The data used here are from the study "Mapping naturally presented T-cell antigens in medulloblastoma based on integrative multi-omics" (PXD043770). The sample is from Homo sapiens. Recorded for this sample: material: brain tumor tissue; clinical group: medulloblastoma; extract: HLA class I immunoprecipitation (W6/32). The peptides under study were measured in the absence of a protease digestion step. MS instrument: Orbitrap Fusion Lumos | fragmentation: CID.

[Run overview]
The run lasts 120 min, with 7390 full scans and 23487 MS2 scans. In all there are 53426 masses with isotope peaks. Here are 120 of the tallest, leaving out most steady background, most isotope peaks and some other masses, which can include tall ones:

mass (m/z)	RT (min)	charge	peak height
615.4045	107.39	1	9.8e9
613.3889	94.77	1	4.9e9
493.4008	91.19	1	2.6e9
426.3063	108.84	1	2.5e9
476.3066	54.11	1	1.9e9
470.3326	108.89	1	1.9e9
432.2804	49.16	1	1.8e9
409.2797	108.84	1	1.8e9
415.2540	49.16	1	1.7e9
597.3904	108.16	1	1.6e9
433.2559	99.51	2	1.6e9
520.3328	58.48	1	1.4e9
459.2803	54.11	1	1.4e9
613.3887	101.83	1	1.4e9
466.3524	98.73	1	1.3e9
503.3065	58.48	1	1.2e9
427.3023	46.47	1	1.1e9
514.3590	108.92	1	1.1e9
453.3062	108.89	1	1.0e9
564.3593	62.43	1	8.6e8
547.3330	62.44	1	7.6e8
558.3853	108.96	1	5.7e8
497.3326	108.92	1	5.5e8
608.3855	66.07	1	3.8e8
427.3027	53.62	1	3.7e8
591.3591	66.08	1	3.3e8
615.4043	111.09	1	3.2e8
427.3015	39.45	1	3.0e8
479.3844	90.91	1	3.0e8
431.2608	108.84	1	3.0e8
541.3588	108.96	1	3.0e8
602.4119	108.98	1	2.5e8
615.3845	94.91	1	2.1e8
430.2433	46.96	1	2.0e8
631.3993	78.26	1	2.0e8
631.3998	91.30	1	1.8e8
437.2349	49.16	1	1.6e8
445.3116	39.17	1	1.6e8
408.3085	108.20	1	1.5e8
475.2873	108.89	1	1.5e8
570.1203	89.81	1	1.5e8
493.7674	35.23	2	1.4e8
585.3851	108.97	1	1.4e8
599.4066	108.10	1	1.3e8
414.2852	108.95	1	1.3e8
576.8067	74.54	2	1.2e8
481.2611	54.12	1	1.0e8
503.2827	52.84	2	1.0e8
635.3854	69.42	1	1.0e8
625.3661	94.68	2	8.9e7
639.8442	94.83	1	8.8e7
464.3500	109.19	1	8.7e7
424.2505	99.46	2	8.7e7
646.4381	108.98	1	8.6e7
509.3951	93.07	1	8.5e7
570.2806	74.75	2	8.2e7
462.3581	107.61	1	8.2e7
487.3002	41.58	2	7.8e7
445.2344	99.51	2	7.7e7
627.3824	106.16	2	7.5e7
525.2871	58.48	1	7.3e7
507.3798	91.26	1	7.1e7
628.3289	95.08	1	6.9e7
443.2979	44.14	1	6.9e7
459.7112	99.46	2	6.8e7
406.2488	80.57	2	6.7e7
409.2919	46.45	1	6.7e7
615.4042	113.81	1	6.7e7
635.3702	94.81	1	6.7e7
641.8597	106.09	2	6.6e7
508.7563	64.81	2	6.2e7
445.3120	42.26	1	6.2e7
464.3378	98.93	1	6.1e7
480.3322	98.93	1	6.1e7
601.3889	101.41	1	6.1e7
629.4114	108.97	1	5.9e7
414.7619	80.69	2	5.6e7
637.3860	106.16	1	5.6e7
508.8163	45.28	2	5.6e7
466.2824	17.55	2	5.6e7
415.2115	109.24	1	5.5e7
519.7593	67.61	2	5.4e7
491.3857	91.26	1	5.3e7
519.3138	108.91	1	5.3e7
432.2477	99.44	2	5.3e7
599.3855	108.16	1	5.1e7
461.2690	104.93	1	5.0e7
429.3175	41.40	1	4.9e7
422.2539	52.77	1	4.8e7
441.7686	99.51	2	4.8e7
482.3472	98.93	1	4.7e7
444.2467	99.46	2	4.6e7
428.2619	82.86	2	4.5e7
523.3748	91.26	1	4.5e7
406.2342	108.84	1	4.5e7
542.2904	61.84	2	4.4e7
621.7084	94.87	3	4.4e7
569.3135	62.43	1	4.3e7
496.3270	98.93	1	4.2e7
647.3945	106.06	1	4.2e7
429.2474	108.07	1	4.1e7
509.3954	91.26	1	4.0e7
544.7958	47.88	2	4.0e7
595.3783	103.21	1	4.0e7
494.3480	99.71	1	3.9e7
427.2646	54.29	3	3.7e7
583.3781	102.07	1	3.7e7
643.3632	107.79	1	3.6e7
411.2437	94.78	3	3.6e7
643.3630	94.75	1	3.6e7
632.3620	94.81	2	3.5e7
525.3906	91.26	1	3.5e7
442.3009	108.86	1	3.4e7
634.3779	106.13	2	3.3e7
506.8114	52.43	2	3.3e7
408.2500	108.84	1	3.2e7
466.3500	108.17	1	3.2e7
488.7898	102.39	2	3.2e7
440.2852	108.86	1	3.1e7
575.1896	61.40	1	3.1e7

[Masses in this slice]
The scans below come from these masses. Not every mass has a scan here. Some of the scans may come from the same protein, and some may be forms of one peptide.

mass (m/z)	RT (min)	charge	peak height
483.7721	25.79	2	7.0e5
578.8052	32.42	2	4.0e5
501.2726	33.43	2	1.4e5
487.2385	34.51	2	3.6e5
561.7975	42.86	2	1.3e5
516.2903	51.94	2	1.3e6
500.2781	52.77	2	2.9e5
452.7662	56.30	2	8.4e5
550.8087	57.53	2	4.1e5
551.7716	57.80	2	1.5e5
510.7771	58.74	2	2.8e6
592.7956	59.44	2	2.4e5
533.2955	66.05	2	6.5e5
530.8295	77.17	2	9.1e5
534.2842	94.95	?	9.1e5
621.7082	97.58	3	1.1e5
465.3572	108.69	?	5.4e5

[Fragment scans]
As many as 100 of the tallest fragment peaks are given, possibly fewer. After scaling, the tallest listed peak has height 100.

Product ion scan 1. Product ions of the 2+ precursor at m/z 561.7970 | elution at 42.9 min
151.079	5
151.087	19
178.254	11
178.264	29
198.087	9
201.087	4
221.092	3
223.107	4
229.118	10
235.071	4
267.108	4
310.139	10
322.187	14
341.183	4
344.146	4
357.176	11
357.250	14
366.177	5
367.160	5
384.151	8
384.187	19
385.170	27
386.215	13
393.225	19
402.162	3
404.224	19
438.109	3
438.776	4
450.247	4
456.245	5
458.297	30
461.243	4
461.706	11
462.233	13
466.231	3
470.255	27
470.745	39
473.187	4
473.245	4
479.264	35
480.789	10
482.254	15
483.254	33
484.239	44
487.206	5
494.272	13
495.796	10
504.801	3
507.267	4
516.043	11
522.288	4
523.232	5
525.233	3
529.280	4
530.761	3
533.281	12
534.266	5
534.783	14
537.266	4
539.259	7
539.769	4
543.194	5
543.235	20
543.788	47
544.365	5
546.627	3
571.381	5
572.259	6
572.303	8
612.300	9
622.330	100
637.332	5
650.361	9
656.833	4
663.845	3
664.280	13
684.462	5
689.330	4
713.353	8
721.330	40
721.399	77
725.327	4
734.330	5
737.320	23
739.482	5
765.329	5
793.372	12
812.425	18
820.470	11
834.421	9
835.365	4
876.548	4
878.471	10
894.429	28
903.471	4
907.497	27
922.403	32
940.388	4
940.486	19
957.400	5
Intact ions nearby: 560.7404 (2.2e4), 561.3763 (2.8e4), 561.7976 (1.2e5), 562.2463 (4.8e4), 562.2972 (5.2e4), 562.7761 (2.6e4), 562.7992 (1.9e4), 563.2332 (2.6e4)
Annotation:
mz,ion
198.087,b2-H2O
322.187,y2
384.187,b4-H2O
385.170,b4-NH3
386.215,int(GTAR)
393.225,y3
470.255,b10-H2O^2
470.745,b10-NH3^2
483.254,b5-H2O
484.239,b5-NH3
494.272,y4
533.281,y5-H2O
534.266,y5-NH3
572.303,b6
612.300,b7-NH3
622.330,y6
713.353,b8-NH3
721.399,y7
820.470,y8
907.497,y9
940.486,b10-NH3
Putative peptide: QSSVVAGTARF
Match probability: 99%
Protein: Neurogenic locus notch homolog protein 3 (NOTCH3, Q9UM47)

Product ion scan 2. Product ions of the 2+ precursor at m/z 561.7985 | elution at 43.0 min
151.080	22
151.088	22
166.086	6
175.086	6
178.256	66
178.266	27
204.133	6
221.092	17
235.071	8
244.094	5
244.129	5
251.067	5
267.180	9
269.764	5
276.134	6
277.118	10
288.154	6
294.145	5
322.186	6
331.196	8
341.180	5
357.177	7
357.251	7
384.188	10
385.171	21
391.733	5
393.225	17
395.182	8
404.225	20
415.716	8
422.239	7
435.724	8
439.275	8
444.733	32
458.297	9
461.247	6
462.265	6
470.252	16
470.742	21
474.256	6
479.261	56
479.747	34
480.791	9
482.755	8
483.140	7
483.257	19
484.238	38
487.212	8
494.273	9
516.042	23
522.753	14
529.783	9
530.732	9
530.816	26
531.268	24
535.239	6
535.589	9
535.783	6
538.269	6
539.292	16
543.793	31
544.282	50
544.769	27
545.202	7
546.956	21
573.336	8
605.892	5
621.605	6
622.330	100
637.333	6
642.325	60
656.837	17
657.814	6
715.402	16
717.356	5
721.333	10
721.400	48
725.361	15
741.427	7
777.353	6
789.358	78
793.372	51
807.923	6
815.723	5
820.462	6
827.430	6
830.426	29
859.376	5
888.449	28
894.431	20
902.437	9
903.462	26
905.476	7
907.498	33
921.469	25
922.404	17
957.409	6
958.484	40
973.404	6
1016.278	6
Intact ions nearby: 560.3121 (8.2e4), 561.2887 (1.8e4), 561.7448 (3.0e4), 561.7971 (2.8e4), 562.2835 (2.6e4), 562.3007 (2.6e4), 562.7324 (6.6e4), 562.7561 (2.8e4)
Same precursor as scan 1 and at about the same time. Shared peaks include scan 1's y2, y3, y4, y6, y7, y8 and y9.
Annotation:
mz,ion
166.086,y1
322.186,y2
384.188,b4-H2O
385.171,b4-NH3
393.225,y3
470.252,b10-H2O^2
470.742,b10-NH3^2
479.261,b10^2
483.257,b5-H2O
484.238,b5-NH3
494.273,y4
622.330,y6
721.400,y7
820.462,y8
907.498,y9
Putative peptide: QSSVVAGTARF
Match probability: 99%
Protein: Neurogenic locus notch homolog protein 3 (NOTCH3, Q9UM47)

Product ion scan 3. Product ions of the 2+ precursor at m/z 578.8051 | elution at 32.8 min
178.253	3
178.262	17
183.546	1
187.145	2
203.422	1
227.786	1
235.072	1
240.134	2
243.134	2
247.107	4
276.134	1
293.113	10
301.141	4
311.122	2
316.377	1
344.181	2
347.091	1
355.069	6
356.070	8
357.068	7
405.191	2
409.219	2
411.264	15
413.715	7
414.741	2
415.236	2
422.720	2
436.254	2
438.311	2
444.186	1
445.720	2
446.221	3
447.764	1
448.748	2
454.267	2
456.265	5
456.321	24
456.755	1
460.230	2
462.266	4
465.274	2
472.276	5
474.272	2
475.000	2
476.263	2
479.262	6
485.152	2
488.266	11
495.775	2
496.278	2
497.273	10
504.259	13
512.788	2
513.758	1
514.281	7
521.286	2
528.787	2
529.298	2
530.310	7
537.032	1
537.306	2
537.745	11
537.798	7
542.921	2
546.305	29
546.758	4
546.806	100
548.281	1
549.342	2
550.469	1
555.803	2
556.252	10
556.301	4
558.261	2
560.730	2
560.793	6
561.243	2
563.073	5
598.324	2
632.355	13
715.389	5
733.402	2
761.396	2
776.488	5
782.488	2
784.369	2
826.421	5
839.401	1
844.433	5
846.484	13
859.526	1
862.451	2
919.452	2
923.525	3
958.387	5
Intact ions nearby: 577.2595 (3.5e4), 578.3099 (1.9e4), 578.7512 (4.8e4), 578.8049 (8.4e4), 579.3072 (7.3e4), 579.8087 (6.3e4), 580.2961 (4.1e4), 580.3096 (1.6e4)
Annotation:
mz,ion
293.113,y2-H2O
311.122,y2
405.191,b3
414.741,b7-H2O^2
415.236,b7-NH3^2
476.263,a4
479.262,b8-H2O^2
488.266,b8^2
504.259,b4
546.806,precursor-CH4SO^2
632.355,b5
715.389,b6-H2O
733.402,b6
782.488,b7-CH4SO
846.484,b7
Putative peptide: RTM[+15.9949]VKTLEY
Match probability: 99%
Protein: VPS35 endosomal protein-sorting factor-like (VPS35L, Q7Z3J2)

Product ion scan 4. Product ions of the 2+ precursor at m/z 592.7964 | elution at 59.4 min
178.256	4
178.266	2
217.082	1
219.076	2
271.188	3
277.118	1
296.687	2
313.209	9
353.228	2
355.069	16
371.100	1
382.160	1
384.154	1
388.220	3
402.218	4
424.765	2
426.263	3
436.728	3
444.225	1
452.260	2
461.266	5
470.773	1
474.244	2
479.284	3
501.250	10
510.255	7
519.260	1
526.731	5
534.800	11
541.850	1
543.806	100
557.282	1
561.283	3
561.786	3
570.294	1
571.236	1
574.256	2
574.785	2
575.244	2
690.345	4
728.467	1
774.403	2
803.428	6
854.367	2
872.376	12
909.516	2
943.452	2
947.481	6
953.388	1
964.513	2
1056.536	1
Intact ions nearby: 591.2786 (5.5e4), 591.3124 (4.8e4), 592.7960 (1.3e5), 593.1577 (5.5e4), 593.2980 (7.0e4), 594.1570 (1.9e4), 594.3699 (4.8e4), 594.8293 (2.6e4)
Annotation: -
Putative peptide: none found

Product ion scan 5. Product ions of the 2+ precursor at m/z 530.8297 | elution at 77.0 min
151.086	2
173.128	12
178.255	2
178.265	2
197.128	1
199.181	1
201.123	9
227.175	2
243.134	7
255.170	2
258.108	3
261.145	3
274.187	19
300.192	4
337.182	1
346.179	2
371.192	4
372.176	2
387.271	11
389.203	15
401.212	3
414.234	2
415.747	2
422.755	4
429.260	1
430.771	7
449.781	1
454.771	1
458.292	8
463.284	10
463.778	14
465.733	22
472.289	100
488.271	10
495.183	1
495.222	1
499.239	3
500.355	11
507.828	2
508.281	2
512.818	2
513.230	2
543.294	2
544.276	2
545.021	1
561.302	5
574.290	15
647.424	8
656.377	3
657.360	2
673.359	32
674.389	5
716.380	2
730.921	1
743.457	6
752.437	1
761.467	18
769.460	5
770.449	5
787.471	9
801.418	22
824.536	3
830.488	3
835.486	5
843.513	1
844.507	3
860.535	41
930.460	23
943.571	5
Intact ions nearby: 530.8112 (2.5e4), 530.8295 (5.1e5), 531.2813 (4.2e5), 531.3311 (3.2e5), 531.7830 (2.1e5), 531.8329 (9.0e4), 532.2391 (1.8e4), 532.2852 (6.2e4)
Annotation:
mz,ion
173.128,a2
199.181,int(LI-CO)
201.123,b2
227.175,int(LI)
274.187,y2
300.192,b3
387.271,y3
414.234,b4
430.771,y7^2
463.284,b8-H2O^2
463.778,b8-NH3^2
472.289,b8^2
500.355,y4
543.294,b5-H2O
544.276,b5-NH3
561.302,b5
647.424,y5
656.377,b6-H2O
657.360,b6-NH3
674.389,b6
761.467,y6
769.460,b7-H2O
770.449,b7-NH3
787.471,b7
843.513,y7-NH3
860.535,y7
943.571,b8
Putative peptide: TVVNFLIRV
Match probability: 99%
Protein: Transformation/transcription domain-associated protein (TRRAP, Q9Y4A5)
Likely also present: M[+15.9949]VVDIVQEL, charge 2, m/z 531.28; its peaks: y2 261.145, b3 346.179, y3 389.203, y4 488.271, b5 574.290, b6 673.359, y6 716.380, b7 801.418, b8 930.460

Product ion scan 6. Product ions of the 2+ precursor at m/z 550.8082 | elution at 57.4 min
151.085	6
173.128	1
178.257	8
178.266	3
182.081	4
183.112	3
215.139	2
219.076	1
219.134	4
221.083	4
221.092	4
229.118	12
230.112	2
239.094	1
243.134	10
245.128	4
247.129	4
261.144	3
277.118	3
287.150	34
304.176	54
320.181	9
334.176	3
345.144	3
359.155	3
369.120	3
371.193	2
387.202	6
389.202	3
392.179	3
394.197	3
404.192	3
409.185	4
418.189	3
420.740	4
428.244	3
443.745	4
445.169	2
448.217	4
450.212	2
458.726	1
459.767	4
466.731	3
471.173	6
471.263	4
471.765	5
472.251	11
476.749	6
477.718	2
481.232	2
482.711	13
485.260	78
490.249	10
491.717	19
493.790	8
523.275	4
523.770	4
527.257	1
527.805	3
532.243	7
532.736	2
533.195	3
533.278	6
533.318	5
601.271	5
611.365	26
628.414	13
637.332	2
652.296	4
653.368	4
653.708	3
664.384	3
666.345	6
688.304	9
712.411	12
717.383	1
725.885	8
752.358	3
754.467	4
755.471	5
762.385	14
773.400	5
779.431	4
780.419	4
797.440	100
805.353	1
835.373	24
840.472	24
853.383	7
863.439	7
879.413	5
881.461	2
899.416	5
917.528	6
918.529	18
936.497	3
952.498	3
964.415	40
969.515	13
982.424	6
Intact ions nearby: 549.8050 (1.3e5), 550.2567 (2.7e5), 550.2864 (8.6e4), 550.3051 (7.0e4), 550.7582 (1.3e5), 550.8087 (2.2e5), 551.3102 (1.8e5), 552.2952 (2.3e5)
Annotation:
mz,ion
215.139,int(IT)
230.112,int(TQ)
243.134,y2-H2O
261.144,y2
287.150,b2-NH3
304.176,b2
359.155,int(TQE)
371.193,y3-H2O
389.202,y3
420.740,b7^2
476.749,b8-NH3^2
485.260,b8^2
490.249,y4
611.365,b5
666.345,int(PPITQE)
712.411,b6
779.431,y7-H2O
780.419,y7-NH3
797.440,y7
840.472,b7
969.515,b8
Putative peptide: FRPPITQEI
Match probability: 99%
Protein: Transformation/transcription domain-associated protein (TRRAP, Q9Y4A5)
Likely also present: EAFDRSFEV, charge 2, m/z 550.26; its peaks: y2 247.129, y3 394.197, y4 481.232, y5 637.332, y6 752.358, b7 853.383, b8 982.424

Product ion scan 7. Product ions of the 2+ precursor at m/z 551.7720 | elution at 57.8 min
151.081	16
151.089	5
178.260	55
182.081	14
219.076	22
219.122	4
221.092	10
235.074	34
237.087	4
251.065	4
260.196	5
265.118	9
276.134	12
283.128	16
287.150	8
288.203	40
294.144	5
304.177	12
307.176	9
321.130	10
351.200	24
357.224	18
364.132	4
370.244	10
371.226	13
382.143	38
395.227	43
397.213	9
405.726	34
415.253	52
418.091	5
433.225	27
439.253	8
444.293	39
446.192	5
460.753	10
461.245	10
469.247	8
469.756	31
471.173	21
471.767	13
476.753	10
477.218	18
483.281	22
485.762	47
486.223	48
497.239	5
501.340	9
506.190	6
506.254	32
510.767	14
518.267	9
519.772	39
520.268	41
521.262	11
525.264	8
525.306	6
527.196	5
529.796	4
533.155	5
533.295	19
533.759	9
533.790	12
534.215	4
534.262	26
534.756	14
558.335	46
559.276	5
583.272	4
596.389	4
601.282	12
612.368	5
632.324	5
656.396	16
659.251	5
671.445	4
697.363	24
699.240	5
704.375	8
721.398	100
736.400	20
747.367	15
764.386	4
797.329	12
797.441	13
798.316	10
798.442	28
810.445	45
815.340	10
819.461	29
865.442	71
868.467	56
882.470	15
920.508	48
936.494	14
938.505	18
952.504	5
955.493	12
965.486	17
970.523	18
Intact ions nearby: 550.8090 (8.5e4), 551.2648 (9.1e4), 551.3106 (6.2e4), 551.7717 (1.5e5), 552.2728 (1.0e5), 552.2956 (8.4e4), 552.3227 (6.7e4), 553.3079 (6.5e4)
Annotation:
mz,ion
235.074,b2
288.203,y2
364.132,b3-H2O
370.244,y3-NH3
382.143,b3
444.293,y4
469.247,y8-H2O^2
477.218,b8-H2O^2
486.223,b8^2
519.772,precursor-CH4SO^2
527.196,b4-H2O
558.335,y5
659.251,b5
699.240,b6-NH3
704.375,y6-NH3
721.398,y6
797.329,b7-H2O
798.316,b7-NH3
815.340,b7
868.467,y7
955.493,y8
Putative peptide: M[+15.9949]SFYNGVRI
Match probability: 99%
Protein: Histone-lysine N-methyltransferase SETD7 (SETD7, Q8WTS6)
Likely also present: RSLPENIQF, charge 2, m/z 552.30; its peaks: y2 294.144, b3 357.224, b6 697.363, y6 747.367, b7 810.445, b8 938.505

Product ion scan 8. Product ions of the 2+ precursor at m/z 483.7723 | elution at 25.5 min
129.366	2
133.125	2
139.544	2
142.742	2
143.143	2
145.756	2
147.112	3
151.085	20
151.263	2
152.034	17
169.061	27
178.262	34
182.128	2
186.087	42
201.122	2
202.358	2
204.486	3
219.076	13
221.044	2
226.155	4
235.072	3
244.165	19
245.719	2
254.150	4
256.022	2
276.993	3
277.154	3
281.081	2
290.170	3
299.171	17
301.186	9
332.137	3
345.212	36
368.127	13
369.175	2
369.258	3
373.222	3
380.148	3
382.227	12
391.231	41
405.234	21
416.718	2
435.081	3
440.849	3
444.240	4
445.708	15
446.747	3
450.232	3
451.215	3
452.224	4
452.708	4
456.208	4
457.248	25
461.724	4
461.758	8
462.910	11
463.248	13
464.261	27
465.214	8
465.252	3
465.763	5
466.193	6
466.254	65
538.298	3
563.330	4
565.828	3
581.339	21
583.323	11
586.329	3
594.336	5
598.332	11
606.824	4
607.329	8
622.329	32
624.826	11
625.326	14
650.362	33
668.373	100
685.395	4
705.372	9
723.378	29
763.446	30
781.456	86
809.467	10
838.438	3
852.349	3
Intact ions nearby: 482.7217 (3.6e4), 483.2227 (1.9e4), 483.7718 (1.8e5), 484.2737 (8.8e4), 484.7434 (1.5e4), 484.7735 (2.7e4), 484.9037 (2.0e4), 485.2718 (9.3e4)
Annotation:
mz,ion
147.112,y1
169.061,b2-NH3
186.087,b2
201.122,int(LS)
226.155,y2-H2O
244.165,y2
299.171,b3
345.212,y3
369.175,b4-NH3
382.227,y7-H2O^2
391.231,y7^2
446.747,y8-NH3^2
464.261,y4-H2O
563.330,y5-H2O
581.339,y5
594.336,a6
622.329,b6
650.362,y6-H2O
668.373,y6
705.372,b7-H2O
723.378,b7
763.446,y7-H2O
781.456,y7
Putative peptide: GQLSVHTPK
Match probability: 99%
Protein: Forkhead box protein P1 (FOXP1, Q9H334)

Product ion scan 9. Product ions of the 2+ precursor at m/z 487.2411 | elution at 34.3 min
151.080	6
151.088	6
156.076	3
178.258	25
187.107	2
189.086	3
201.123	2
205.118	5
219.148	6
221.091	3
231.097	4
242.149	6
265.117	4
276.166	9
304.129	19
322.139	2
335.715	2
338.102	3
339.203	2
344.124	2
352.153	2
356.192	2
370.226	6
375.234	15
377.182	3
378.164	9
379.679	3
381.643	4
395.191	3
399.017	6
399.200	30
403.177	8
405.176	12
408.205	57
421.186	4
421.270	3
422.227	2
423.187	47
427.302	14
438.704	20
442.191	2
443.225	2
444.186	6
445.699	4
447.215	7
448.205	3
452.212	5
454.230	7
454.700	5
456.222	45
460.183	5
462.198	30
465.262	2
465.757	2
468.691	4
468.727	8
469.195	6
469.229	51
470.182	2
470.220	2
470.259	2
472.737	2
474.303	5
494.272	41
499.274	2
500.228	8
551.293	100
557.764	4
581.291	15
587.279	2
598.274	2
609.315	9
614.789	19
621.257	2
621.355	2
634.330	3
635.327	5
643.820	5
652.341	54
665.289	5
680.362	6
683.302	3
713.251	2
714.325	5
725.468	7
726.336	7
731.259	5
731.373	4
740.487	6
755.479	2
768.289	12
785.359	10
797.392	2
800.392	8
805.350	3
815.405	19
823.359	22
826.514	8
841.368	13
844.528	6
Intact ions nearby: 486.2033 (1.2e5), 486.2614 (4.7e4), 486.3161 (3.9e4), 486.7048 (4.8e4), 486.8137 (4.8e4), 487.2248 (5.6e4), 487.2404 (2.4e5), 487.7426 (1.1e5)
Annotation:
mz,ion
156.076,y1
242.149,int(LQ)
265.117,int(TY)
304.129,b3-H2O
322.139,b3
339.203,int(PLQ)
395.191,a4
399.200,y7-H2O^2
405.176,b4-H2O
408.205,y7^2
423.187,b4
462.198,b5-H2O
494.272,y4
551.293,y5
634.330,y6-H2O
652.341,y6
797.392,y7-H2O
800.392,b8-H2O
815.405,y7
Putative peptide: GTYTGPLQH
Match probability: 99%
Protein: Cytosolic purine 5'-nucleotidase (NT5C2, P49902)

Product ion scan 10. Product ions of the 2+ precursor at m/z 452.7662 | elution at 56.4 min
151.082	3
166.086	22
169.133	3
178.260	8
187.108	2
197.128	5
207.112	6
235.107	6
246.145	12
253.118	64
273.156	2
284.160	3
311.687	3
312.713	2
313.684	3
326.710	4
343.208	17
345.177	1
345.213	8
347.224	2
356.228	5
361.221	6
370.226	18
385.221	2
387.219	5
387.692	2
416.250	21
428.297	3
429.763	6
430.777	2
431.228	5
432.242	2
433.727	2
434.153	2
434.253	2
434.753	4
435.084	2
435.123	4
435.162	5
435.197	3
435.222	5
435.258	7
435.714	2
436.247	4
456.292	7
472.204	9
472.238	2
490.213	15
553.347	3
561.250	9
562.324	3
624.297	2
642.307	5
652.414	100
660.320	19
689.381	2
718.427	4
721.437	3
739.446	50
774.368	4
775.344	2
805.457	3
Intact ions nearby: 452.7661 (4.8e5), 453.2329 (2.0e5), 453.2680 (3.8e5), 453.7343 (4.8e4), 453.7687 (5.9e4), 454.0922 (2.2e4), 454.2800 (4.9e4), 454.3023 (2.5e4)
Annotation:
mz,ion
166.086,y1
169.133,int(PV-CO)
187.108,b2
197.128,int(PV)
235.107,y2-H2O
253.118,y2
284.160,int(PVS)
326.710,b6^2
343.208,b3
361.221,b7-H2O^2
370.226,b7^2
428.297,a4
431.228,y4-H2O
456.292,b4
553.347,b5
562.324,y5
652.414,b6
718.427,y6
721.437,b7-H2O
739.446,b7
805.457,y7
Putative peptide: VSRIPVSF
Match probability: 99%
Protein: Leucine-rich repeat and calponin homology domain-containing protein 4 (LRCH4, O75427)

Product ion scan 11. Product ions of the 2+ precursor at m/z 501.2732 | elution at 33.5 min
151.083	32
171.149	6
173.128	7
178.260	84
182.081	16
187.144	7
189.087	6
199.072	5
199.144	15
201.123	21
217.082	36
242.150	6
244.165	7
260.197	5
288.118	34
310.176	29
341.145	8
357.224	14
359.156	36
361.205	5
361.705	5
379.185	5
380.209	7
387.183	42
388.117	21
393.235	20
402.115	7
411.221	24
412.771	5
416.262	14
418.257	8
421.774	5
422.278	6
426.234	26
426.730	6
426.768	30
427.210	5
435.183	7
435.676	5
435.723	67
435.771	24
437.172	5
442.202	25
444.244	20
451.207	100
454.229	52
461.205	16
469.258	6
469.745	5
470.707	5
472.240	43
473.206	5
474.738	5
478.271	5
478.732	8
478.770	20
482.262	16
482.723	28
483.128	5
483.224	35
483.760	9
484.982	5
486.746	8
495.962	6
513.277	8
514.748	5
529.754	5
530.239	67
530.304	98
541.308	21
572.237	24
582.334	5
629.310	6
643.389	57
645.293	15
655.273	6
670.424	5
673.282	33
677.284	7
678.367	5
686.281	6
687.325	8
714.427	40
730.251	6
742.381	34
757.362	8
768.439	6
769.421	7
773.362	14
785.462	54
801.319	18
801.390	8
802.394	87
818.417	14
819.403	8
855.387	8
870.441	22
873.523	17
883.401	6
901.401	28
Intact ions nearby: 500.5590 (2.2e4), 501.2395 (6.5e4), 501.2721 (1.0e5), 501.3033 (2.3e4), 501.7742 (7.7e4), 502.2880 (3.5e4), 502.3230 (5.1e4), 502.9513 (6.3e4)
Annotation:
mz,ion
189.087,a2
199.072,b2-H2O
217.082,b2
242.150,y2-H2O
288.118,b3
341.145,b4-H2O
359.156,b4
393.235,y7^2
416.262,y3
427.210,b8-NH3^2
435.723,b8^2
444.244,a5
454.229,b5-H2O
472.240,b5
513.277,y4-NH3
530.304,y4
643.389,y5
714.427,y6
742.381,b7
768.439,y7-NH3
785.462,y7
870.441,b8
Putative peptide: SEAAINRQI
Match probability: 99%
Protein: Ferritin heavy chain (FTH1, P02794) (or a close relative)

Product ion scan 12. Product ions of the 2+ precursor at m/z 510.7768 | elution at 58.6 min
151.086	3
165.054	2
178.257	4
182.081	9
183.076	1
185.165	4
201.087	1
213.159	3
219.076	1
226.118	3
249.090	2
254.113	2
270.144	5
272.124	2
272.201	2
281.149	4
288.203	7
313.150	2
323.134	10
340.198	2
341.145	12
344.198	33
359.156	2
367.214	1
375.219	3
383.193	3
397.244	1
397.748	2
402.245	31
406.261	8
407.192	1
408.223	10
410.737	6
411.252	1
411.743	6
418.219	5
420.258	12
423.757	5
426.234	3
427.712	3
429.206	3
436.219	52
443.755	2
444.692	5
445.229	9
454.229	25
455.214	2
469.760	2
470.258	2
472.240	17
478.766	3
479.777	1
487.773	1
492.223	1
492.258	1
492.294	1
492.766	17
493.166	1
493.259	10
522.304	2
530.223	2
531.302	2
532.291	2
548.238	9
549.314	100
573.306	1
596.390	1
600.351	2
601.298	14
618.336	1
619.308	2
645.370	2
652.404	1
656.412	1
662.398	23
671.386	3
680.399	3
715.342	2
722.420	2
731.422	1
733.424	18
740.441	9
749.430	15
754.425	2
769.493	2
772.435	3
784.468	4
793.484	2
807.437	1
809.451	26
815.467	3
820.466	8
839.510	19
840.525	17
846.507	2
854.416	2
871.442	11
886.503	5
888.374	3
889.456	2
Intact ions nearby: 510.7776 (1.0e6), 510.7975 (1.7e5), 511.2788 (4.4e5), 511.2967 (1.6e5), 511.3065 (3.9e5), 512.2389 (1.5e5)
Annotation:
mz,ion
183.076,b2-H2O
201.087,b2
254.113,b3-H2O
272.124,b3
288.203,y2
341.145,b4-H2O
359.156,b4
375.219,y6^2
402.245,y3
410.737,y7^2
418.219,int(FNR)
436.219,b8-H2O^2
445.229,b8^2
454.229,b5-H2O
472.240,b5
531.302,y4-H2O
532.291,y4-NH3
549.314,y4
601.298,b6-H2O
619.308,b6
645.370,y5-NH3
662.398,y5
715.342,b7-H2O
731.422,y6-H2O
749.430,y6
820.466,y7
871.442,b8-H2O
889.456,b8
Putative peptide: EAASLFNRI
Match probability: 99%
Protein: Nesprin-3 (SYNE3, Q6ZMZ3)

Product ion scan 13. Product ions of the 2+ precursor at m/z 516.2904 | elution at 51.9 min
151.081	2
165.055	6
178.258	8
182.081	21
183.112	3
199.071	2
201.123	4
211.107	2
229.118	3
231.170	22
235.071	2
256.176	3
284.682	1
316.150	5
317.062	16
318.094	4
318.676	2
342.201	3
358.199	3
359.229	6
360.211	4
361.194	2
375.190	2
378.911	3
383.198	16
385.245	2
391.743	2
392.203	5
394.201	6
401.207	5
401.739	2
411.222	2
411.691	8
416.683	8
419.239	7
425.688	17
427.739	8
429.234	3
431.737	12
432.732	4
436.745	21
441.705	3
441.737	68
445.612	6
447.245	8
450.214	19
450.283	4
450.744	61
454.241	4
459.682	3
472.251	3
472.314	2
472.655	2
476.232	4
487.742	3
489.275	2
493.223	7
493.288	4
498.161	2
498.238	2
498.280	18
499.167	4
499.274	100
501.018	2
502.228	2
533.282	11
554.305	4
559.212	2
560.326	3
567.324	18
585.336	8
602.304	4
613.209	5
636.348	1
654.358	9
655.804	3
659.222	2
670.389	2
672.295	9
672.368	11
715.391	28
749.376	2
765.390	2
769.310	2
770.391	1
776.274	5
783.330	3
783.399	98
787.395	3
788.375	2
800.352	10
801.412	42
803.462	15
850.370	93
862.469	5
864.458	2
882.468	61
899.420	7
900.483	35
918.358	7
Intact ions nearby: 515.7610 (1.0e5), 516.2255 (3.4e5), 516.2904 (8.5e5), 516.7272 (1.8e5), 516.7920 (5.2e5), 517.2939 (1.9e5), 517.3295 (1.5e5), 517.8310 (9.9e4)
Annotation:
mz,ion
201.123,a2
211.107,b2-H2O
229.118,b2
231.170,y2
316.150,b3
342.201,y3-H2O
360.211,y3
392.203,b7-H2O^2
401.207,b7^2
429.234,y4-H2O
441.737,b8-H2O^2
447.245,y4
450.744,b8^2
454.241,b4-H2O
472.251,b4
560.326,y5
567.324,b5-H2O
585.336,b5
654.358,b6-H2O
672.368,b6
783.399,b7-H2O
801.412,b7
803.462,y7
882.468,b8-H2O
900.483,b8
Putative peptide: EVSRISEVL
Match probability: 99%
Protein: Cytoskeleton-associated protein 4 (CKAP4, Q07065)

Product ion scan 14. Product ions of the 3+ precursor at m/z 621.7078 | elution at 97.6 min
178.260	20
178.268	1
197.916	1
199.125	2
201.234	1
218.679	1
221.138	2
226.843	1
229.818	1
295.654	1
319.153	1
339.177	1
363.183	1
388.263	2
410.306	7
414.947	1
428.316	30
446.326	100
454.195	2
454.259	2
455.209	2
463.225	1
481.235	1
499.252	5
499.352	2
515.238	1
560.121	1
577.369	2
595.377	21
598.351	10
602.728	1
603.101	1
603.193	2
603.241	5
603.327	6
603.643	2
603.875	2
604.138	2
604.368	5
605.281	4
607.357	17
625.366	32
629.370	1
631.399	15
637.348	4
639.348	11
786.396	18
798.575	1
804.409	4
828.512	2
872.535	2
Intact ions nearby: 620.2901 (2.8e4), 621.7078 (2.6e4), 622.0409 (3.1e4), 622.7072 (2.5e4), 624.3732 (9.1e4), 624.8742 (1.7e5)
Annotation: -
Putative peptide: no reliable match

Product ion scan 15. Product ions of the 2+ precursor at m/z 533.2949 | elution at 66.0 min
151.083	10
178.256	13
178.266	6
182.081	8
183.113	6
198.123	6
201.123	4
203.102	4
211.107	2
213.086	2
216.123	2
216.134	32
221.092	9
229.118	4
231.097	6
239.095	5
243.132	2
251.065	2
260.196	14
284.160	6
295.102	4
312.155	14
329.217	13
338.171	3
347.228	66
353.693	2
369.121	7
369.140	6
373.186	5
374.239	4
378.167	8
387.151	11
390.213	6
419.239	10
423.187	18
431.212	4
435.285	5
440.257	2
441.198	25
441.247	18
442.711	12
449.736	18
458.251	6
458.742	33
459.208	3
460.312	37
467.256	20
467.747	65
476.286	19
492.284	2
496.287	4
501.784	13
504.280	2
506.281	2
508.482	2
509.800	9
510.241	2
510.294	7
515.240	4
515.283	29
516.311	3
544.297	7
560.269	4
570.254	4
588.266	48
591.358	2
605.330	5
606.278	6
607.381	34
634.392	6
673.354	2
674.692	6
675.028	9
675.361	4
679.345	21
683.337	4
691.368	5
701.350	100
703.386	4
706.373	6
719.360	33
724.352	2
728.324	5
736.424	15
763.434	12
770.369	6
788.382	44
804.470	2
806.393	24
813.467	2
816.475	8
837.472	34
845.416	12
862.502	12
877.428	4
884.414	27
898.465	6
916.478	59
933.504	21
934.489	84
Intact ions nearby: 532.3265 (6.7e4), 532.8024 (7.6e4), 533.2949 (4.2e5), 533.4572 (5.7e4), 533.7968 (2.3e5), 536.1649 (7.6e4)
Annotation:
mz,ion
198.123,int(SK-H2O)
201.123,a2
203.102,int(TE-CO)
211.107,b2-H2O
213.086,int(TE-H2O)
216.134,int(SK)
229.118,b2
231.097,int(TE)
260.196,y2
312.155,b3-H2O
329.217,y3-H2O
347.228,y3
378.167,int(TEF)
419.239,y7^2
431.212,a4
441.198,b4-H2O
458.742,b8-H2O^2
459.208,b4
460.312,y4
467.747,b8^2
476.286,int(FISK)
588.266,b5-H2O
606.278,b5
607.381,y5
691.368,a6
701.350,b6-H2O
719.360,b6
736.424,y6
788.382,b7-H2O
806.393,b7
837.472,y7
916.478,b8-H2O
934.489,b8
Putative peptide: EVTEFISKL
Match probability: 99%
Protein: Zinc finger CCHC domain-containing protein 14 (ZCCHC14, Q8WYQ9)

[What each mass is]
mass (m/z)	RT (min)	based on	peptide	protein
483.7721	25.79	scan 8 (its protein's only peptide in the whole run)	GQLSVHTPK	FOXP1 (rests on one peptide)
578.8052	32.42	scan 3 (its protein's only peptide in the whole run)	RTM[+15.9949]VKTLEY	VPS35L (rests on one peptide)
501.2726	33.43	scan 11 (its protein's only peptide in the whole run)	SEAAINRQI	FTH1 (or a close relative) (rests on one peptide)
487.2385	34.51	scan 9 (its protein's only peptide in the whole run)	GTYTGPLQH	NT5C2 (rests on one peptide)
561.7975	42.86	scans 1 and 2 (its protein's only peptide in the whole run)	QSSVVAGTARF	NOTCH3 (rests on one peptide)
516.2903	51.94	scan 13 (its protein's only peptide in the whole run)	EVSRISEVL	CKAP4 (rests on one peptide)
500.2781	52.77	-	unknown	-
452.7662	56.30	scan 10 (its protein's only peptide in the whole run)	VSRIPVSF	LRCH4 (rests on one peptide)
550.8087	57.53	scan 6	FRPPITQEI	TRRAP
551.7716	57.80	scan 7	M[+15.9949]SFYNGVRI	SETD7
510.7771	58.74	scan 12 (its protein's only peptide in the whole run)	EAASLFNRI	SYNE3 (rests on one peptide)
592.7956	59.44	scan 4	unknown	-
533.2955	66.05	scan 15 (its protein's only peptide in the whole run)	EVTEFISKL	ZCCHC14 (rests on one peptide)
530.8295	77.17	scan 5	TVVNFLIRV	TRRAP
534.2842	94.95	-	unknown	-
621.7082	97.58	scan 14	unknown	-
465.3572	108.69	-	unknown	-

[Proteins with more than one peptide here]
- Scans 5 and 6: 2 peptides of Transformation/transcription domain-associated protein (TRRAP, Q9Y4A5). These scans cover residues 143-151 and 2096-2104 of its 3859 residues.